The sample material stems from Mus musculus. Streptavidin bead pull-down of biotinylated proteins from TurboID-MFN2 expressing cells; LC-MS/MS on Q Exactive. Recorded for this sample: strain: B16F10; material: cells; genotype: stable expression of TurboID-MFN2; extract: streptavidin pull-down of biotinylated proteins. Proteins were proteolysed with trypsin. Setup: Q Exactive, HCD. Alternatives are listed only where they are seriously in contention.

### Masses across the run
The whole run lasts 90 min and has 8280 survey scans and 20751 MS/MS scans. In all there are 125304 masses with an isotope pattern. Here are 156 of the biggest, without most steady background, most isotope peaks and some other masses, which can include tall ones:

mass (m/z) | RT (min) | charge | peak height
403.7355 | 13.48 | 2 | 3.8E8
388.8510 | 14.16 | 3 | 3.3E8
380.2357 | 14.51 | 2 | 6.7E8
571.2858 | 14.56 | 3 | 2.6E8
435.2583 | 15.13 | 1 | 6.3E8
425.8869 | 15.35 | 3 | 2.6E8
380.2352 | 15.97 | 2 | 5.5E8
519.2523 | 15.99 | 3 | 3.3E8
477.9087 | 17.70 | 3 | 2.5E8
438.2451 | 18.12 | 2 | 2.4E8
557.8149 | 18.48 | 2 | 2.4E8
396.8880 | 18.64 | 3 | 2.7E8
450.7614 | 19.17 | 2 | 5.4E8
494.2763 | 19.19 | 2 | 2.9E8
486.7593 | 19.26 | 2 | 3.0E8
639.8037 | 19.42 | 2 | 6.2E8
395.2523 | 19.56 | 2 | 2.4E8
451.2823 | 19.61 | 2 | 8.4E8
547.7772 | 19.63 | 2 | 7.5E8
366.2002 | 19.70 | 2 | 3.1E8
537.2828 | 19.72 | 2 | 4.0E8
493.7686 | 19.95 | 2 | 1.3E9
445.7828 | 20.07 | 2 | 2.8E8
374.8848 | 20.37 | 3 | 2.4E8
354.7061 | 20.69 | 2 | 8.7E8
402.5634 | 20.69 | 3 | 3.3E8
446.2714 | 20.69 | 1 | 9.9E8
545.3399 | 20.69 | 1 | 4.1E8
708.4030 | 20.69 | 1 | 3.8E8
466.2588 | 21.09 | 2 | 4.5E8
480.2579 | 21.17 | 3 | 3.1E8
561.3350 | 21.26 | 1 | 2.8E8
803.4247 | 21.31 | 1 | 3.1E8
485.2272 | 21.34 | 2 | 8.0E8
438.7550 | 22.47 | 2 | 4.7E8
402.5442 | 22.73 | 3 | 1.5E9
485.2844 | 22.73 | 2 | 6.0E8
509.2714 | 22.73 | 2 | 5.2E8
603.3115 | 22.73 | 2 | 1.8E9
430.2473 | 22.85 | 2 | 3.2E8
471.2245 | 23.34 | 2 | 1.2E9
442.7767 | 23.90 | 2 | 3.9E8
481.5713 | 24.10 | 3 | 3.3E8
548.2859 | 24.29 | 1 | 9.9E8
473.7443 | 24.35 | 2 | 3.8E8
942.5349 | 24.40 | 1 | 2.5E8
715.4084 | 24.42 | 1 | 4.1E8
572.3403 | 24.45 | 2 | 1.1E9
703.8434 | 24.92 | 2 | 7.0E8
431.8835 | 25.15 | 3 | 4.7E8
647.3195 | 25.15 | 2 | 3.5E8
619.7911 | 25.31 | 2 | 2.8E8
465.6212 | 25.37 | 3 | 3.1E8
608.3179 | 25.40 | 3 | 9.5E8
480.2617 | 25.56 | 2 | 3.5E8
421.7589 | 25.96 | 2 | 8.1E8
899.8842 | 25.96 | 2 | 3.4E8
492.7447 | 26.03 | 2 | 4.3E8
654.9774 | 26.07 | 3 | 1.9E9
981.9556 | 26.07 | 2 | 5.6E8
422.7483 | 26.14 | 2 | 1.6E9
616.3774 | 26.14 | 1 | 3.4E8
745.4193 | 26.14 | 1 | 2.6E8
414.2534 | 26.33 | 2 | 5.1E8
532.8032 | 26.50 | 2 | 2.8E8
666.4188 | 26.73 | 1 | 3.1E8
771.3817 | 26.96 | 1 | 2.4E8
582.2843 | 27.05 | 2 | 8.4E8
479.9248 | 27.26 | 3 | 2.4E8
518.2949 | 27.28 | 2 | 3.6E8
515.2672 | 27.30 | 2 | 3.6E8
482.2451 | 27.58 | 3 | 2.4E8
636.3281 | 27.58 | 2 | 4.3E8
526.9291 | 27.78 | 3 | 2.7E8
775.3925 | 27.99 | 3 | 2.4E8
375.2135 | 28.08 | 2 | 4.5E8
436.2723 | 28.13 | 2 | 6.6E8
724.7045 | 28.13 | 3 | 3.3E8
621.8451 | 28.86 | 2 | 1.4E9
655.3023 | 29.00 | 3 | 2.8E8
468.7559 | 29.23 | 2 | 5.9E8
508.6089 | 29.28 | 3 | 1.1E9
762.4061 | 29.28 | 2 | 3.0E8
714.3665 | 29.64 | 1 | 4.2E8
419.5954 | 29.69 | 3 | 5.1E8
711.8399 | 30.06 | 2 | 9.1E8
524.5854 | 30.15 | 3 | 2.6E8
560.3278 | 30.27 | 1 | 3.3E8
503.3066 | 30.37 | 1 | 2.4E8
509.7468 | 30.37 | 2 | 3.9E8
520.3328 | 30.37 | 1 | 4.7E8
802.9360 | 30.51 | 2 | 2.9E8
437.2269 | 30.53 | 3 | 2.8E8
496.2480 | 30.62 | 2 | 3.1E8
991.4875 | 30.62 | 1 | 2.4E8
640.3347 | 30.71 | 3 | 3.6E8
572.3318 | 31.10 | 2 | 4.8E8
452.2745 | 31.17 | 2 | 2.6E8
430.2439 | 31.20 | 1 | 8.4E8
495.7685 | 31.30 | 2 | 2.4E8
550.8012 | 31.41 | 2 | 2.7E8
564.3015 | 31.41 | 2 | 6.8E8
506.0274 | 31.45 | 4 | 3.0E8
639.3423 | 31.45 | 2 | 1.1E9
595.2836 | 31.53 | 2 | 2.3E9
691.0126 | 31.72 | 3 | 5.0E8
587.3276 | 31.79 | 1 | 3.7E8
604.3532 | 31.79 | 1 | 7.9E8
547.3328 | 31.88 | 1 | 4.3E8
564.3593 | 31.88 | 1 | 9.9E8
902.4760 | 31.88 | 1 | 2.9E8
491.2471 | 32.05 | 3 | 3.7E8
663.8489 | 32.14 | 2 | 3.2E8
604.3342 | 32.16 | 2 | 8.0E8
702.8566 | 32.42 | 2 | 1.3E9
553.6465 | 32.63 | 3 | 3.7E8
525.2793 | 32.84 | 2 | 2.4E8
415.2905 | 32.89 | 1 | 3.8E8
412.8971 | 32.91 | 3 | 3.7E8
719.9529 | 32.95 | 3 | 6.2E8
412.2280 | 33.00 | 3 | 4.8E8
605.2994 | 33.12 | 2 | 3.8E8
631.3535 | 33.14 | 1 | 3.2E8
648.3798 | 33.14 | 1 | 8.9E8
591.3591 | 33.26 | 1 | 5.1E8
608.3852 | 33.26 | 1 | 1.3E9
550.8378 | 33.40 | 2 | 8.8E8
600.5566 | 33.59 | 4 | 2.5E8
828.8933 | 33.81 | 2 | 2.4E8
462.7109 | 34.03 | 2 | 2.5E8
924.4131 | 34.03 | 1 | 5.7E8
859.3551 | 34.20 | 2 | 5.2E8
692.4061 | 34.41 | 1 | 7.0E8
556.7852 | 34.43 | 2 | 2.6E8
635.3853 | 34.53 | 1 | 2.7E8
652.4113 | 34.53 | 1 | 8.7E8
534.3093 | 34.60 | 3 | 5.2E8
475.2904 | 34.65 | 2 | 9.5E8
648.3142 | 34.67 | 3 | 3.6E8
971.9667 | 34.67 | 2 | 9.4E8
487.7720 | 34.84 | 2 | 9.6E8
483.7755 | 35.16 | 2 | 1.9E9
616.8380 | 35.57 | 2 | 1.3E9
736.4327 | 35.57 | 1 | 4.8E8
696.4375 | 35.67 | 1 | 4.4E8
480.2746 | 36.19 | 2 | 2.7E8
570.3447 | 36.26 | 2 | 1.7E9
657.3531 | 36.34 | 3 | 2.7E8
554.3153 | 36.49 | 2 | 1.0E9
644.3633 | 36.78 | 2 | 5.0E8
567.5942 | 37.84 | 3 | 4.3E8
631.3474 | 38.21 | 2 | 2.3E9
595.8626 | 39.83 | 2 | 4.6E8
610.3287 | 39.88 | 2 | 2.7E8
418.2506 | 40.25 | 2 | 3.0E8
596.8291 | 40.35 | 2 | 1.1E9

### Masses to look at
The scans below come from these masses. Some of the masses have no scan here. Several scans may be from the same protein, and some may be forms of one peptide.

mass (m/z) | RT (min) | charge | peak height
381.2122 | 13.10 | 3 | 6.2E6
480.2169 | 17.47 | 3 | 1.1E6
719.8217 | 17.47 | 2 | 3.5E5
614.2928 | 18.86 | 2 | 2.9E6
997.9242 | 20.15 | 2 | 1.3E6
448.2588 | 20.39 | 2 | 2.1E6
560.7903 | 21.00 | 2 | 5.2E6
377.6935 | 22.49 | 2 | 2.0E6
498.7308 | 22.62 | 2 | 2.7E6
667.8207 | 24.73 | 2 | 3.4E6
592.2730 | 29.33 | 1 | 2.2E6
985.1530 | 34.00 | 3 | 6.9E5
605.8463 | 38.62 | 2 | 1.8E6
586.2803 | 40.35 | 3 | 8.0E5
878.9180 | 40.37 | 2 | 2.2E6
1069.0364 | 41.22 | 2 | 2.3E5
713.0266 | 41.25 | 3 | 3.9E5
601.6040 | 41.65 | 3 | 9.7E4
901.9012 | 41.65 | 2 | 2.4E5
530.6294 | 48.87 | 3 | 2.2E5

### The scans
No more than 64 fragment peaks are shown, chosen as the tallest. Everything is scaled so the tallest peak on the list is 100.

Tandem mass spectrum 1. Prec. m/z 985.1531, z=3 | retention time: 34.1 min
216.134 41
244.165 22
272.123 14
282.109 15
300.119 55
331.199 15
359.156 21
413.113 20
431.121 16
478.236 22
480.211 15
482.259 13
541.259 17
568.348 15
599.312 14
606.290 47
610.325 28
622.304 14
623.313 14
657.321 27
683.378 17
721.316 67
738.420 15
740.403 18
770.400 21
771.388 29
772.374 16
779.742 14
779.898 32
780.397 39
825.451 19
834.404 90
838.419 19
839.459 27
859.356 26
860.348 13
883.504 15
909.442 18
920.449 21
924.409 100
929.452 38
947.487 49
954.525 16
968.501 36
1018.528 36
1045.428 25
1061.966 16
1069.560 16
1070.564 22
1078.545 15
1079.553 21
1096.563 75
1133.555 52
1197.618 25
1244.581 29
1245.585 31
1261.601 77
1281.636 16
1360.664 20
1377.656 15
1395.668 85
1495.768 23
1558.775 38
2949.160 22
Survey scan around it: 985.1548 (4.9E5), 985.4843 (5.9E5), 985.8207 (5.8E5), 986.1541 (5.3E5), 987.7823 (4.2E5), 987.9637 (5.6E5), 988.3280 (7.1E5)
Match: DGVSKPVGVEQPSDPTVQDALLDQM[+15.9949]SPK, confident
Source protein: Transforming acidic coiled-coil-containing protein 1 (Tacc1, Q6Y685)
What each peak is:
216.134 41 internal SK
244.165 22 y2+
272.123 14 b3+
282.109 15 internal PSD-H2O
300.119 55 internal PSD
331.199 15 y3+
359.156 21 b4+
413.113 20 unassigned
431.121 16 unassigned
478.236 22 y4+
480.211 15 unassigned
482.259 13 internal PVGVE
541.259 17 internal PTVQD
568.348 15 unassigned
599.312 14 unassigned
606.290 47 y5+
610.325 28 unassigned
622.304 14 y11-H2O++
623.313 14 unassigned
657.321 27 y6-CH4SO+
683.378 17 b7+
721.316 67 y6+
738.420 15 unassigned
740.403 18 b8+
770.400 21 y7-CH4SO+
771.388 29 y14-NH3++
772.374 16 unassigned
779.742 14 unassigned
779.898 32 y14++
780.397 39 y14++ 13C
825.451 19 unassigned
834.404 90 y7+
838.419 19 b17-NH3++
839.459 27 b9+
859.356 26 unassigned
860.348 13 unassigned
883.504 15 unassigned
909.442 18 unassigned
920.449 21 y17-H2O++
924.409 100 unassigned
929.452 38 y17++
947.487 49 y8+
954.525 16 y9-CH4SO+
968.501 36 b10+
1018.528 36 y9+
1045.428 25 unassigned
1061.966 16 unassigned
1069.560 16 unassigned
1070.564 22 unassigned
1078.545 15 b11-H2O+
1079.553 21 b11-NH3+
1096.563 75 b11+
1133.555 52 y10+
1197.618 25 y11-CH4SO+
1244.581 29 y11-NH3+
1245.585 31 y11-NH3+ 13C
1261.601 77 y11+
1281.636 16 unassigned
1360.664 20 y12+
1377.656 15 b14-H2O+
1395.668 85 b14+
1495.768 23 unassigned
1558.775 38 y14+
2949.160 22 unassigned

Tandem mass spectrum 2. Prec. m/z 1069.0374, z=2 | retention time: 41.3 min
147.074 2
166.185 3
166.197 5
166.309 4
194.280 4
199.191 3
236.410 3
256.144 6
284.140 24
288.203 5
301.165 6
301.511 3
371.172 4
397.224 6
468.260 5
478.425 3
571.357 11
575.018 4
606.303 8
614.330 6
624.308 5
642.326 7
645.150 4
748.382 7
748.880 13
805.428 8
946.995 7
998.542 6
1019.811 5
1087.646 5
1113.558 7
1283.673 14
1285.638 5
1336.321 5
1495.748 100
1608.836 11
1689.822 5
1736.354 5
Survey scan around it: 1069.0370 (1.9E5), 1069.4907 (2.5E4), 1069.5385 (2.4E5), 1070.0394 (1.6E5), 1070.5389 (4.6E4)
Match: ASSPWLPDGLDQNANPSVLR, probable
Source protein: Transforming acidic coiled-coil-containing protein 1 (Tacc1, Q6Y685)
What each peak is:
147.074 2 unassigned
166.185 3 unassigned
166.197 5 unassigned
166.309 4 unassigned
194.280 4 unassigned
199.191 3 unassigned
236.410 3 unassigned
256.144 6 internal PW-CO
284.140 24 internal PW
288.203 5 y2+
301.165 6 unassigned
301.511 3 unassigned
371.172 4 internal SPW
397.224 6 internal PWL
468.260 5 unassigned
478.425 3 unassigned
571.357 11 y5+
575.018 4 unassigned
606.303 8 unassigned
614.330 6 a6+
624.308 5 b6-H2O+
642.326 7 b6+
645.150 4 unassigned
748.382 7 y14++
748.880 13 unassigned
805.428 8 unassigned
946.995 7 unassigned
998.542 6 y9+
1019.811 5 unassigned
1087.646 5 unassigned
1113.558 7 y10+
1283.673 14 y12+
1285.638 5 unassigned
1336.321 5 unassigned
1495.748 100 y14+
1608.836 11 y15+
1689.822 5 unassigned
1736.354 5 unassigned

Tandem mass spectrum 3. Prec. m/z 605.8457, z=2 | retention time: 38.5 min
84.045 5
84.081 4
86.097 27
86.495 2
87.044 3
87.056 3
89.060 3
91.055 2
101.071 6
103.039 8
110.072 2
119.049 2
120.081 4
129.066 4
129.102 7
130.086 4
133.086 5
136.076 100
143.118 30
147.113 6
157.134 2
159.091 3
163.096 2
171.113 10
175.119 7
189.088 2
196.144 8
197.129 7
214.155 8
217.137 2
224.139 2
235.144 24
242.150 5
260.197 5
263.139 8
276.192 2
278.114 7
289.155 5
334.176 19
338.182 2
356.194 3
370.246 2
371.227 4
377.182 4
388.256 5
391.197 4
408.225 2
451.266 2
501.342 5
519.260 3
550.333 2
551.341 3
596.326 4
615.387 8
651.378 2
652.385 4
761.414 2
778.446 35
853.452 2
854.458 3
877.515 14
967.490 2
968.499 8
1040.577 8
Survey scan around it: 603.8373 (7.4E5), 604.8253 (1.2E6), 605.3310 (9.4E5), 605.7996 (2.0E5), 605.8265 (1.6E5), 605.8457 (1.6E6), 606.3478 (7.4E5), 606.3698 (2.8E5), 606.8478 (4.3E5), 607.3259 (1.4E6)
Match: GLYVYNLQLK, confident
Source protein: WD repeat-containing protein 41 (Wdr41, Q3UDP0)
What each peak is:
84.045 5 imm(Q-NH3)
84.081 4 imm(K-NH3)
86.097 27 imm(L/I)
86.495 2 unassigned
87.044 3 unassigned
87.056 3 imm(N)
89.060 3 unassigned
91.055 2 unassigned
101.071 6 imm(Q)
103.039 8 unassigned
110.072 2 unassigned
119.049 2 unassigned
120.081 4 unassigned
129.066 4 unassigned
129.102 7 y1-H2O+
130.086 4 y1-NH3+
133.086 5 unassigned
136.076 100 imm(Y)
143.118 30 a2+
147.113 6 y1+
157.134 2 unassigned
159.091 3 unassigned
163.096 2 unassigned
171.113 10 b2+
175.119 7 unassigned
189.088 2 unassigned
196.144 8 unassigned
197.129 7 unassigned
214.155 8 internal LQ-CO
217.137 2 unassigned
224.139 2 unassigned
235.144 24 internal YV-CO
242.150 5 internal LQ
260.197 5 y2+
263.139 8 internal YV
276.192 2 unassigned
278.114 7 internal YN
289.155 5 unassigned
334.176 19 b3+
338.182 2 unassigned
356.194 3 internal NLQ
370.246 2 y3-H2O+
371.227 4 y3-NH3+
377.182 4 internal VYN
388.256 5 y3+
391.197 4 internal YNL
408.225 2 unassigned
451.266 2 unassigned
501.342 5 y4+
519.260 3 internal YNLQ
550.333 2 unassigned
551.341 3 unassigned
596.326 4 unassigned
615.387 8 y5+
651.378 2 unassigned
652.385 4 unassigned
761.414 2 y6-NH3+
778.446 35 y6+
853.452 2 unassigned
854.458 3 unassigned
877.515 14 y7+
967.490 2 unassigned
968.499 8 unassigned
1040.577 8 y8+

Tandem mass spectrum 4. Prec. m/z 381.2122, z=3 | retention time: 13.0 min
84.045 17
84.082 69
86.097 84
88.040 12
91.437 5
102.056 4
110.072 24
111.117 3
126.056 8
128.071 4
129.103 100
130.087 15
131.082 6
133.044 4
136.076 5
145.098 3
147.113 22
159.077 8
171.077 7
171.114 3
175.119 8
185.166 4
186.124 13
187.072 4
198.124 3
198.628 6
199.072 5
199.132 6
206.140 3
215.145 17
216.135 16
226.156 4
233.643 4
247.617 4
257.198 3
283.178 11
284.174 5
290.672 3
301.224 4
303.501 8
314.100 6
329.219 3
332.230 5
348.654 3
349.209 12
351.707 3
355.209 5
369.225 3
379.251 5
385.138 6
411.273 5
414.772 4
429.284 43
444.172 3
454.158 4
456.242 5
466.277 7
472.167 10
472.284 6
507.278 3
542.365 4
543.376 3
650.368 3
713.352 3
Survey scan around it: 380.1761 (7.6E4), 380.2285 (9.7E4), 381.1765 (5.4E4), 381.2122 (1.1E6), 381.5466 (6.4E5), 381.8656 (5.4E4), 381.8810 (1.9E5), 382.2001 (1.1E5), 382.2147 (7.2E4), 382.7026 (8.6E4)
Match: KPTEEQPKGK, confident
Source protein: Triadin (Trdn, E9Q9K5)
What each peak is:
84.045 17 imm(E-H2O)
84.082 69 imm(K-NH3)
86.097 84 unassigned
88.040 12 unassigned
91.437 5 unassigned
102.056 4 imm(E)
110.072 24 unassigned
111.117 3 unassigned
126.056 8 unassigned
128.071 4 unassigned
129.103 100 y1-H2O+
130.087 15 y1-NH3+
131.082 6 unassigned
133.044 4 unassigned
136.076 5 unassigned
145.098 3 unassigned
147.113 22 y1+
159.077 8 unassigned
171.077 7 unassigned
171.114 3 unassigned
175.119 8 unassigned
185.166 4 unassigned
186.124 13 y2-H2O+
187.072 4 unassigned
198.124 3 unassigned
198.628 6 unassigned
199.072 5 unassigned
199.132 6 unassigned
206.140 3 unassigned
215.145 17 y4++
216.135 16 unassigned
226.156 4 b2+
233.643 4 unassigned
247.617 4 unassigned
257.198 3 unassigned
283.178 11 unassigned
284.174 5 unassigned
290.672 3 unassigned
301.224 4 unassigned
303.501 8 unassigned
314.100 6 unassigned
329.219 3 unassigned
332.230 5 y3+
348.654 3 unassigned
349.209 12 unassigned
351.707 3 unassigned
355.209 5 unassigned
369.225 3 unassigned
379.251 5 unassigned
385.138 6 unassigned
411.273 5 y4-H2O+
414.772 4 unassigned
429.284 43 y4+
444.172 3 unassigned
454.158 4 unassigned
456.242 5 b4+
466.277 7 unassigned
472.167 10 unassigned
472.284 6 unassigned
507.278 3 unassigned
542.365 4 unassigned
543.376 3 unassigned
650.368 3 unassigned
713.352 3 b6+

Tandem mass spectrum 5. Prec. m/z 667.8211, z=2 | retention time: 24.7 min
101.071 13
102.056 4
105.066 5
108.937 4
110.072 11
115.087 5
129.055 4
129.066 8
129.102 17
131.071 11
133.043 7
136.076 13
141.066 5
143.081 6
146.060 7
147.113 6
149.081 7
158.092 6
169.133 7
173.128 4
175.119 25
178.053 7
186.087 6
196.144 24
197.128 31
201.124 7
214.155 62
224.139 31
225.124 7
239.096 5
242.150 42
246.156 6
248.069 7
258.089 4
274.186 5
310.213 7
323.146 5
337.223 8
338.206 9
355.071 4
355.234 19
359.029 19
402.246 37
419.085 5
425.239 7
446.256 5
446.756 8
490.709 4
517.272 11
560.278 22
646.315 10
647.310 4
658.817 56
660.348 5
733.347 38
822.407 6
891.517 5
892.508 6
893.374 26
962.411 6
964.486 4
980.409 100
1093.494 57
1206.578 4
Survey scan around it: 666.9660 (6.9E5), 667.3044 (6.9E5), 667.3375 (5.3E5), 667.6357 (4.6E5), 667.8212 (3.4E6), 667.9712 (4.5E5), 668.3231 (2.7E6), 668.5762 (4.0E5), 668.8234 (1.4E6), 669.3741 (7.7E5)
Match: QLISC[+57.0215]SEDGAVR, confident
Source protein: WD repeat-containing protein 41 (Wdr41, Q3UDP0)
What each peak is:
101.071 13 a1+
102.056 4 imm(E)
105.066 5 unassigned
108.937 4 unassigned
110.072 11 unassigned
115.087 5 unassigned
129.055 4 unassigned
129.066 8 internal GA
129.102 17 unassigned
131.071 11 unassigned
133.043 7 imm(C(cam))
136.076 13 unassigned
141.066 5 unassigned
143.081 6 unassigned
146.060 7 unassigned
147.113 6 unassigned
149.081 7 unassigned
158.092 6 y1-NH3+
169.133 7 unassigned
173.128 4 internal IS-CO
175.119 25 y1+
178.053 7 unassigned
186.087 6 unassigned
196.144 24 unassigned
197.128 31 unassigned
201.124 7 internal IS
214.155 62 a2+
224.139 31 b2-H2O+
225.124 7 b2-NH3+
239.096 5 unassigned
242.150 42 b2+
246.156 6 unassigned
248.069 7 internal SC[+57.0215]
258.089 4 unassigned
274.186 5 y2+
310.213 7 unassigned
323.146 5 unassigned
337.223 8 b3-H2O+
338.206 9 b3-NH3+
355.071 4 unassigned
355.234 19 b3+
359.029 19 unassigned
402.246 37 y4+
419.085 5 unassigned
425.239 7 b4-NH3+
446.256 5 unassigned
446.756 8 unassigned
490.709 4 y9++
517.272 11 y5+
560.278 22 unassigned
646.315 10 y6+
647.310 4 unassigned
658.817 56 prec-H2O++
660.348 5 unassigned
733.347 38 y7+
822.407 6 unassigned
891.517 5 unassigned
892.508 6 unassigned
893.374 26 y8+
962.411 6 unassigned
964.486 4 unassigned
980.409 100 y9+
1093.494 57 y10+
1206.578 4 y11+

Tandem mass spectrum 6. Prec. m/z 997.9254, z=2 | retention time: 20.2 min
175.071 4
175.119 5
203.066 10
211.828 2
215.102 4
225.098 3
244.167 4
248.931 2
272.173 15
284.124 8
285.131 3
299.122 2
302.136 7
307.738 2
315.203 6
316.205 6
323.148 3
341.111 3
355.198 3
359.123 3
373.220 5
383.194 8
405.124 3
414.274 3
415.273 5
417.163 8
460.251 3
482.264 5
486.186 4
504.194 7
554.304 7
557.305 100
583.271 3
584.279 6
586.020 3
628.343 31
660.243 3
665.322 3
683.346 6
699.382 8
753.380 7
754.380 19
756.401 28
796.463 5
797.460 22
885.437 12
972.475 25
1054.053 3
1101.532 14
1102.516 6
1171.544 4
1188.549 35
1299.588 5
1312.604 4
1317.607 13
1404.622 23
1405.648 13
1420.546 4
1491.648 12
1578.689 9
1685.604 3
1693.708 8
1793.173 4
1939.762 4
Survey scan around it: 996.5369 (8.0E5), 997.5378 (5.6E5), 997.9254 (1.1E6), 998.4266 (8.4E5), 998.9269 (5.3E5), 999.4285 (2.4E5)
Match: SDVDSSSESESEGAAPSTPR, confident
Source protein: Treacle protein (Tcof1, O08784)
What each peak is:
175.071 4 a2+
175.119 5 y1+
203.066 10 b2+
211.828 2 unassigned
215.102 4 internal DV
225.098 3 unassigned
244.167 4 unassigned
248.931 2 unassigned
272.173 15 y2+
284.124 8 b3-H2O+
285.131 3 unassigned
299.122 2 unassigned
302.136 7 b3+
307.738 2 unassigned
315.203 6 unassigned
316.205 6 unassigned
323.148 3 unassigned
341.111 3 unassigned
355.198 3 unassigned
359.123 3 unassigned
373.220 5 y3+
383.194 8 internal PSTP
405.124 3 unassigned
414.274 3 unassigned
415.273 5 unassigned
417.163 8 b4+
460.251 3 y4+
482.264 5 unassigned
486.186 4 b5-H2O+
504.194 7 b5+
554.304 7 unassigned
557.305 100 y5+
583.271 3 unassigned
584.279 6 unassigned
586.020 3 unassigned
628.343 31 y6+
660.243 3 b7-H2O+
665.322 3 unassigned
683.346 6 unassigned
699.382 8 y7+
753.380 7 unassigned
754.380 19 unassigned
756.401 28 y8+
796.463 5 unassigned
797.460 22 unassigned
885.437 12 y9+
972.475 25 y10+
1054.053 3 unassigned
1101.532 14 y11+
1102.516 6 unassigned
1171.544 4 unassigned
1188.549 35 y12+
1299.588 5 y13-H2O+
1312.604 4 unassigned
1317.607 13 y13+
1404.622 23 y14+
1405.648 13 unassigned
1420.546 4 b15-H2O+
1491.648 12 y15+
1578.689 9 y16+
1685.604 3 unassigned
1693.708 8 y17+
1793.173 4 unassigned
1939.762 4 unassigned

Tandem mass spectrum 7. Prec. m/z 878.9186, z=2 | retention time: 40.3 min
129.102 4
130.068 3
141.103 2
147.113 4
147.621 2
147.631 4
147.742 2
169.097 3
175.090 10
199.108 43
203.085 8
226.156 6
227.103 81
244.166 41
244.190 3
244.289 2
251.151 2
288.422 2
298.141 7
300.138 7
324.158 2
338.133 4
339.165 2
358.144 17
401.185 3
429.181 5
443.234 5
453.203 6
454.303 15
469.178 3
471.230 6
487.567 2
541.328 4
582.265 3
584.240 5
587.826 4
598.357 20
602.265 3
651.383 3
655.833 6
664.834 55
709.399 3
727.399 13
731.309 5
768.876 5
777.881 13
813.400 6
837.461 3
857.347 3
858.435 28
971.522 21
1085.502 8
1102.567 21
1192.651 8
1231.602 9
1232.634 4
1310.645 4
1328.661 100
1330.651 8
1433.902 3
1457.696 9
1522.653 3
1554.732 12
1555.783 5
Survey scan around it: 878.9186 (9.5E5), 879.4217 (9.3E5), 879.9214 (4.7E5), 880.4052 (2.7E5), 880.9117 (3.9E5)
Match: MAPEPEMLMEGSPLPK, confident
Source protein: Transforming acidic coiled-coil-containing protein 1 (Tacc1, Q6Y685)
What each peak is:
129.102 4 y1-H2O+
130.068 3 unassigned
141.103 2 internal AP-CO
147.113 4 y1+
147.621 2 unassigned
147.631 4 unassigned
147.742 2 unassigned
169.097 3 internal AP
175.090 10 a2+
199.108 43 internal PE-CO
203.085 8 b2+
226.156 6 y2-H2O+
227.103 81 internal PE
244.166 41 y2+
244.190 3 unassigned
244.289 2 unassigned
251.151 2 unassigned
288.422 2 unassigned
298.141 7 internal APE
300.138 7 b3+
324.158 2 internal PEP
338.133 4 unassigned
339.165 2 unassigned
358.144 17 internal PEM
401.185 3 a4+
429.181 5 b4+
443.234 5 unassigned
453.203 6 unassigned
454.303 15 y4+
469.178 3 unassigned
471.230 6 internal PEML
487.567 2 unassigned
541.328 4 unassigned
582.265 3 unassigned
584.240 5 internal PEPEM
587.826 4 unassigned
598.357 20 y6+
602.265 3 internal PEMLM
651.383 3 unassigned
655.833 6 y12-H2O++
664.834 55 y12++
709.399 3 unassigned
727.399 13 y7+
731.309 5 internal PEMLME
768.876 5 y14-H2O++
777.881 13 y14++
813.400 6 y15++
837.461 3 unassigned
857.347 3 unassigned
858.435 28 y8+
971.522 21 y9+
1085.502 8 unassigned
1102.567 21 y10+
1192.651 8 unassigned
1231.602 9 y11+
1232.634 4 unassigned
1310.645 4 y12-H2O+
1328.661 100 y12+
1330.651 8 unassigned
1433.902 3 unassigned
1457.696 9 y13+
1522.653 3 unassigned
1554.732 12 unassigned
1555.783 5 unassigned

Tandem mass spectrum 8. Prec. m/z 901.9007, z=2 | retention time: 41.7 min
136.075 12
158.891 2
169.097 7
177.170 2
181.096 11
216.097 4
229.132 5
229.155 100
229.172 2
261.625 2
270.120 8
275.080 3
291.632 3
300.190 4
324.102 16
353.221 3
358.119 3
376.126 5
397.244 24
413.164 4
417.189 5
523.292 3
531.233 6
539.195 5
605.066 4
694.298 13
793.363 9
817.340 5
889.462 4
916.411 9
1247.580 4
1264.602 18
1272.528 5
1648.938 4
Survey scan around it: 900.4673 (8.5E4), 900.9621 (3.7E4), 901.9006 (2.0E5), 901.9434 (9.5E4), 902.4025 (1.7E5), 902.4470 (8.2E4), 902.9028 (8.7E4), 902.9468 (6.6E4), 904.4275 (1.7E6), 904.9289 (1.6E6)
Match: YC[+57.0215]NTPNFLVYNFHN, confident
Source protein: N-acetyltransferase ESCO2 (Esco2, Q8CIB9)
What each peak is:
136.075 12 imm(Y)
158.891 2 unassigned
169.097 7 unassigned
177.170 2 unassigned
181.096 11 unassigned
216.097 4 unassigned
229.132 5 unassigned
229.155 100 unassigned
229.172 2 unassigned
261.625 2 unassigned
270.120 8 y2+
275.080 3 unassigned
291.632 3 unassigned
300.190 4 unassigned
324.102 16 b2+
353.221 3 unassigned
358.119 3 internal C[+57.0215]NT-H2O
376.126 5 internal C[+57.0215]NT
397.244 24 unassigned
413.164 4 unassigned
417.189 5 y3+
523.292 3 internal FLVY
531.233 6 y4+
539.195 5 b4+
605.066 4 unassigned
694.298 13 y5+
793.363 9 y6+
817.340 5 unassigned
889.462 4 unassigned
916.411 9 unassigned
1247.580 4 y10-NH3+
1264.602 18 y10+
1272.528 5 unassigned
1648.938 4 unassigned

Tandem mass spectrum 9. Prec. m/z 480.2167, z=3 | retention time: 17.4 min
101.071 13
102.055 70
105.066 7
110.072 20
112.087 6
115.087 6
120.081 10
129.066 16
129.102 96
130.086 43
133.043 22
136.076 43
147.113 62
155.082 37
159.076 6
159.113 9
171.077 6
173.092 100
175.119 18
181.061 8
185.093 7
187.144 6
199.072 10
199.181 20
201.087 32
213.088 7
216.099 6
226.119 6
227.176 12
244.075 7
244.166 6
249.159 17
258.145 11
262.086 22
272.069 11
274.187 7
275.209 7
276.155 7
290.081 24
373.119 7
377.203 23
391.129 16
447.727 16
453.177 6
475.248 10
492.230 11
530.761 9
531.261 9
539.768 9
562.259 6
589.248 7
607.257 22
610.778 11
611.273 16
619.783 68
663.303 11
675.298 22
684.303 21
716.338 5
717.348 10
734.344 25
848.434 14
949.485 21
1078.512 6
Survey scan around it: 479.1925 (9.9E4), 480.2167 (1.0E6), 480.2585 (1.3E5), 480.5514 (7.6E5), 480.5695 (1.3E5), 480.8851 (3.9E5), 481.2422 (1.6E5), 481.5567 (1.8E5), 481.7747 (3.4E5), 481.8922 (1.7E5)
Match: AEC[+57.0215]ETLKDDTEK, confident
Source protein: Band 4.1-like protein 5 (Epb41l5, Q8BGS1)
What each peak is:
101.071 13 unassigned
102.055 70 imm(E)
105.066 7 unassigned
110.072 20 unassigned
112.087 6 unassigned
115.087 6 unassigned
120.081 10 unassigned
129.066 16 unassigned
129.102 96 y1-H2O+
130.086 43 y1-NH3+
133.043 22 imm(C(cam))
136.076 43 unassigned
147.113 62 y1+
155.082 37 unassigned
159.076 6 unassigned
159.113 9 unassigned
171.077 6 unassigned
173.092 100 a2+
175.119 18 unassigned
181.061 8 unassigned
185.093 7 unassigned
187.144 6 unassigned
199.072 10 unassigned
199.181 20 unassigned
201.087 32 b2+
213.088 7 unassigned
216.099 6 unassigned
226.119 6 unassigned
227.176 12 unassigned
244.075 7 unassigned
244.166 6 unassigned
249.159 17 unassigned
258.145 11 y2-H2O+
262.086 22 internal EC[+57.0215]-CO
272.069 11 internal EC[+57.0215]-H2O
274.187 7 unassigned
275.209 7 unassigned
276.155 7 y2+
290.081 24 internal EC[+57.0215]
373.119 7 internal C[+57.0215]ET-H2O
377.203 23 y3+
391.129 16 internal C[+57.0215]ET
447.727 16 unassigned
453.177 6 unassigned
475.248 10 y8++
492.230 11 y4+
530.761 9 y9-H2O++
531.261 9 y9-H2O++ 13C
539.768 9 y9++
562.259 6 unassigned
589.248 7 y5-H2O+
607.257 22 y5+
610.778 11 y10-H2O++
611.273 16 y10-NH3++
619.783 68 y10++
663.303 11 unassigned
675.298 22 y11-H2O++
684.303 21 y11++
716.338 5 unassigned
717.348 10 y6-H2O+
734.344 25 unassigned
848.434 14 y7+
949.485 21 y8+
1078.512 6 unassigned

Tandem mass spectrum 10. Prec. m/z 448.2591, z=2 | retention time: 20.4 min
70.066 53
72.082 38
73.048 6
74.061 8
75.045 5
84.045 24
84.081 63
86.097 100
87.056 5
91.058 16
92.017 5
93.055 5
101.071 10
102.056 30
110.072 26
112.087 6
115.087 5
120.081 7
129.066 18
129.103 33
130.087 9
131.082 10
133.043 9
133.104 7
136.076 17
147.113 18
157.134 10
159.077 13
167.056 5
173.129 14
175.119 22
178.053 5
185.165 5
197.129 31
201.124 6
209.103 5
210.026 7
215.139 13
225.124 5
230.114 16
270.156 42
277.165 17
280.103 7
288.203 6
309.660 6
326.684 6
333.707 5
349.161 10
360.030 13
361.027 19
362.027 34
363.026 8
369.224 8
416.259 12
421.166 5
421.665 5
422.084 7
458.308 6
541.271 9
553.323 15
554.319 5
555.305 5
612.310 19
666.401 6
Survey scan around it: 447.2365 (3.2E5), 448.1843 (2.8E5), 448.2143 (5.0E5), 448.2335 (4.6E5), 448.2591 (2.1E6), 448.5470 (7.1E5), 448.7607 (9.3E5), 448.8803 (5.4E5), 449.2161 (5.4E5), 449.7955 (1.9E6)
Match: SAALHAGLR, confident
Source protein: Transforming acidic coiled-coil-containing protein 1 (Tacc1, Q6Y685)
What each peak is:
70.066 53 unassigned
72.082 38 unassigned
73.048 6 unassigned
74.061 8 unassigned
75.045 5 unassigned
84.045 24 unassigned
84.081 63 unassigned
86.097 100 imm(L/I)
87.056 5 unassigned
91.058 16 unassigned
92.017 5 unassigned
93.055 5 unassigned
101.071 10 unassigned
102.056 30 unassigned
110.072 26 imm(H)
112.087 6 imm(R-NH3)
115.087 5 unassigned
120.081 7 unassigned
129.066 18 unassigned
129.103 33 unassigned
130.087 9 unassigned
131.082 10 a2+
133.043 9 unassigned
133.104 7 unassigned
136.076 17 unassigned
147.113 18 unassigned
157.134 10 unassigned
159.077 13 b2+
167.056 5 unassigned
173.129 14 unassigned
175.119 22 y1+
178.053 5 unassigned
185.165 5 unassigned
197.129 31 unassigned
201.124 6 unassigned
209.103 5 unassigned
210.026 7 unassigned
215.139 13 unassigned
225.124 5 unassigned
230.114 16 b3+
270.156 42 unassigned
277.165 17 y5++
280.103 7 unassigned
288.203 6 y2+
309.660 6 unassigned
326.684 6 unassigned
333.707 5 y6++
349.161 10 unassigned
360.030 13 unassigned
361.027 19 unassigned
362.027 34 unassigned
363.026 8 unassigned
369.224 8 y7++
416.259 12 y4+
421.166 5 unassigned
421.665 5 unassigned
422.084 7 unassigned
458.308 6 unassigned
541.271 9 unassigned
553.323 15 y5+
554.319 5 unassigned
555.305 5 unassigned
612.310 19 unassigned
666.401 6 y6+

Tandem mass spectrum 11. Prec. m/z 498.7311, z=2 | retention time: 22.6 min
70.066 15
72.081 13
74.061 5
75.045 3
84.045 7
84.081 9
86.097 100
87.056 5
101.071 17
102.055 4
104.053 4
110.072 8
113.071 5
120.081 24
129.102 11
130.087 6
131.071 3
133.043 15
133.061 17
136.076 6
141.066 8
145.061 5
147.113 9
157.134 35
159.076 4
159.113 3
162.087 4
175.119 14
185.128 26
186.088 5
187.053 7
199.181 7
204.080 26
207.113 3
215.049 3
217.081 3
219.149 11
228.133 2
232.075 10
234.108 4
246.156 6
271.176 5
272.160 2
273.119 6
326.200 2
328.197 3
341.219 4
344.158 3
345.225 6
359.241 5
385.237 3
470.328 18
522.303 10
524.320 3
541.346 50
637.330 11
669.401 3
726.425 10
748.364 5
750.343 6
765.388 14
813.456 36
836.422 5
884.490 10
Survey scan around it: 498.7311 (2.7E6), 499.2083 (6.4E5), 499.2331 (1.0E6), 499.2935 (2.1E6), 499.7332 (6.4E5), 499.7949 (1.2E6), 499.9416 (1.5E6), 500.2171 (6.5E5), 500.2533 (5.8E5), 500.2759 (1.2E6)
Match: C[+57.0215]AQDYLAR, confident
Source protein: Transforming acidic coiled-coil-containing protein 1 (Tacc1, Q6Y685)
What each peak is:
70.066 15 unassigned
72.081 13 unassigned
74.061 5 unassigned
75.045 3 unassigned
84.045 7 imm(Q-NH3)
84.081 9 unassigned
86.097 100 imm(L/I)
87.056 5 unassigned
101.071 17 imm(Q)
102.055 4 unassigned
104.053 4 unassigned
110.072 8 unassigned
113.071 5 unassigned
120.081 24 unassigned
129.102 11 unassigned
130.087 6 unassigned
131.071 3 unassigned
133.043 15 a1+
133.061 17 unassigned
136.076 6 imm(Y)
141.066 8 unassigned
145.061 5 unassigned
147.113 9 unassigned
157.134 35 unassigned
159.076 4 unassigned
159.113 3 unassigned
162.087 4 unassigned
175.119 14 y1+
185.128 26 unassigned
186.088 5 unassigned
187.053 7 unassigned
199.181 7 unassigned
204.080 26 a2+
207.113 3 unassigned
215.049 3 unassigned
217.081 3 unassigned
219.149 11 unassigned
228.133 2 unassigned
232.075 10 b2+
234.108 4 unassigned
246.156 6 y2+
271.176 5 unassigned
272.160 2 unassigned
273.119 6 unassigned
326.200 2 unassigned
328.197 3 unassigned
341.219 4 unassigned
344.158 3 unassigned
345.225 6 unassigned
359.241 5 y3+
385.237 3 unassigned
470.328 18 unassigned
522.303 10 y4+
524.320 3 unassigned
541.346 50 unassigned
637.330 11 y5+
669.401 3 unassigned
726.425 10 unassigned
748.364 5 y6-NH3+
750.343 6 unassigned
765.388 14 y6+
813.456 36 unassigned
836.422 5 y7+
884.490 10 unassigned
Likely also present: LASGQPVGLR, 2+, precursor 499.29. Ions: b2+ 185.128, b3+ 272.160, y3+ 345.225, y5+ 541.346, y6+ 669.401, y7+ 726.425, y8+ 813.456, y9+ 884.490

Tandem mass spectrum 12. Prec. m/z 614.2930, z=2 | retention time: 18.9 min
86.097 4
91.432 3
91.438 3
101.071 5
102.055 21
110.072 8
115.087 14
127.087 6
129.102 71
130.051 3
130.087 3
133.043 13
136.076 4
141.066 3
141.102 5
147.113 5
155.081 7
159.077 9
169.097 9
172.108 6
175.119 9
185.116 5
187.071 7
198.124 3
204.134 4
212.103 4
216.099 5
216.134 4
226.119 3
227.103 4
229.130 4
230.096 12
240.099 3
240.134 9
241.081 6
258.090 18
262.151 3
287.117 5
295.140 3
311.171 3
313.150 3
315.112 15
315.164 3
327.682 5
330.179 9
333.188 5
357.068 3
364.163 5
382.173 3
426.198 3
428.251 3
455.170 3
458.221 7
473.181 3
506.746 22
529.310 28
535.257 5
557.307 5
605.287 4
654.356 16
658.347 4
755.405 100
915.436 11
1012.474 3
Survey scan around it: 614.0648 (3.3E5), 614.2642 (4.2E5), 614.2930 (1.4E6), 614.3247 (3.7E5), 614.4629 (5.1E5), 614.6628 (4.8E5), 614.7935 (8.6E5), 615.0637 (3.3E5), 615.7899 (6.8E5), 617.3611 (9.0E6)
Match: TGGPC[+57.0215]PEPVASR, confident
Source protein: Transforming acidic coiled-coil-containing protein 1 (Tacc1, Q6Y685)
What each peak is:
86.097 4 unassigned
91.432 3 unassigned
91.438 3 unassigned
101.071 5 unassigned
102.055 21 imm(E)
110.072 8 unassigned
115.087 14 unassigned
127.087 6 unassigned
129.102 71 unassigned
130.051 3 unassigned
130.087 3 unassigned
133.043 13 imm(C(cam))
136.076 4 unassigned
141.066 3 b2-H2O+
141.102 5 unassigned
147.113 5 unassigned
155.081 7 unassigned
159.077 9 b2+
169.097 9 unassigned
172.108 6 unassigned
175.119 9 y1+
185.116 5 unassigned
187.071 7 unassigned
198.124 3 unassigned
204.134 4 unassigned
212.103 4 internal GGP
216.099 5 b3+
216.134 4 unassigned
226.119 3 unassigned
227.103 4 unassigned
229.130 4 unassigned
230.096 12 unassigned
240.099 3 unassigned
240.134 9 unassigned
241.081 6 unassigned
258.090 18 unassigned
262.151 3 y2+
287.117 5 unassigned
295.140 3 b4-H2O+
311.171 3 unassigned
313.150 3 b4+
315.112 15 internal GPC[+57.0215]
315.164 3 unassigned
327.682 5 unassigned
330.179 9 unassigned
333.188 5 y3+
357.068 3 unassigned
364.163 5 unassigned
382.173 3 unassigned
426.198 3 unassigned
428.251 3 unassigned
455.170 3 b5-H2O+
458.221 7 y8++
473.181 3 b5+
506.746 22 y9++
529.310 28 y5+
535.257 5 y10++
557.307 5 unassigned
605.287 4 prec-H2O++
654.356 16 unassigned
658.347 4 y6+
755.405 100 y7+
915.436 11 y8+
1012.474 3 unassigned

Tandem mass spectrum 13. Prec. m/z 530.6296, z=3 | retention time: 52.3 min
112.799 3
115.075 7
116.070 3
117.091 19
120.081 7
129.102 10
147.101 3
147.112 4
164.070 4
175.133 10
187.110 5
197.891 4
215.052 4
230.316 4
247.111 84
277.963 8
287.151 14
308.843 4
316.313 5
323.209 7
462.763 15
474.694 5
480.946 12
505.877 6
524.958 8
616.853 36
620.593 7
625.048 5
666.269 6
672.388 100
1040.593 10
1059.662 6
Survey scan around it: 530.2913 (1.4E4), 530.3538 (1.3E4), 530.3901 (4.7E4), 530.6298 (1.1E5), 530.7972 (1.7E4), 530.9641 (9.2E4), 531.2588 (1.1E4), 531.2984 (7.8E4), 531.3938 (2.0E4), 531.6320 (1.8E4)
Match: no confident match

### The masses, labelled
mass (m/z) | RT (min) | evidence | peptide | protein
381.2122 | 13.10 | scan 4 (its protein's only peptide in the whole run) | KPTEEQPKGK | Trdn (rests on one peptide)
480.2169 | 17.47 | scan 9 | AEC[+57.0215]ETLKDDTEK | Epb41l5
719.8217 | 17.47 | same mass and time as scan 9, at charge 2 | AEC[+57.0215]ETLKDDTEK | Epb41l5
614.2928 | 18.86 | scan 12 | TGGPC[+57.0215]PEPVASR | Tacc1
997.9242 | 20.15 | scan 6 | SDVDSSSESESEGAAPSTPR | Tcof1
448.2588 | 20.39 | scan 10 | SAALHAGLR | Tacc1
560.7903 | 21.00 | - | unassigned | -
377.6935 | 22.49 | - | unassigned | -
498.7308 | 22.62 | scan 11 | C[+57.0215]AQDYLAR | Tacc1
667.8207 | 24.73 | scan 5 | QLISC[+57.0215]SEDGAVR | Wdr41
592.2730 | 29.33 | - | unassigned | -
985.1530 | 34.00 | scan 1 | DGVSKPVGVEQPSDPTVQDALLDQM[+15.9949]SPK | Tacc1
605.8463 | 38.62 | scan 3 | GLYVYNLQLK | Wdr41
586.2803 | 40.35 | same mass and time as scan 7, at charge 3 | MAPEPEMLMEGSPLPK | Tacc1
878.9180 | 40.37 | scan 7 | MAPEPEMLMEGSPLPK | Tacc1
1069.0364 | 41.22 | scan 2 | ASSPWLPDGLDQNANPSVLR | Tacc1
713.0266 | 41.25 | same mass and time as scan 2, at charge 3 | ASSPWLPDGLDQNANPSVLR | Tacc1
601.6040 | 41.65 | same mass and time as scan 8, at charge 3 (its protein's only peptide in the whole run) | YC[+57.0215]NTPNFLVYNFHN | Esco2 (rests on one peptide)
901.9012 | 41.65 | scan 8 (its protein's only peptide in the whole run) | YC[+57.0215]NTPNFLVYNFHN | Esco2 (rests on one peptide)
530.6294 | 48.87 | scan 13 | unassigned | -

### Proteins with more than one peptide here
- Scans 1, 2, 7, 10, 11 and 12: 6 peptides of Transforming acidic coiled-coil-containing protein 1 (Tacc1, Q6Y685). These scans cover residues 216-227, 242-277, 351-378, 684-691 and 728-736 of its 774 residues.
- Scans 3 and 5: 2 peptides of WD repeat-containing protein 41 (Wdr41, Q3UDP0). These scans cover residues 303-312 and 336-347 of its 460 residues.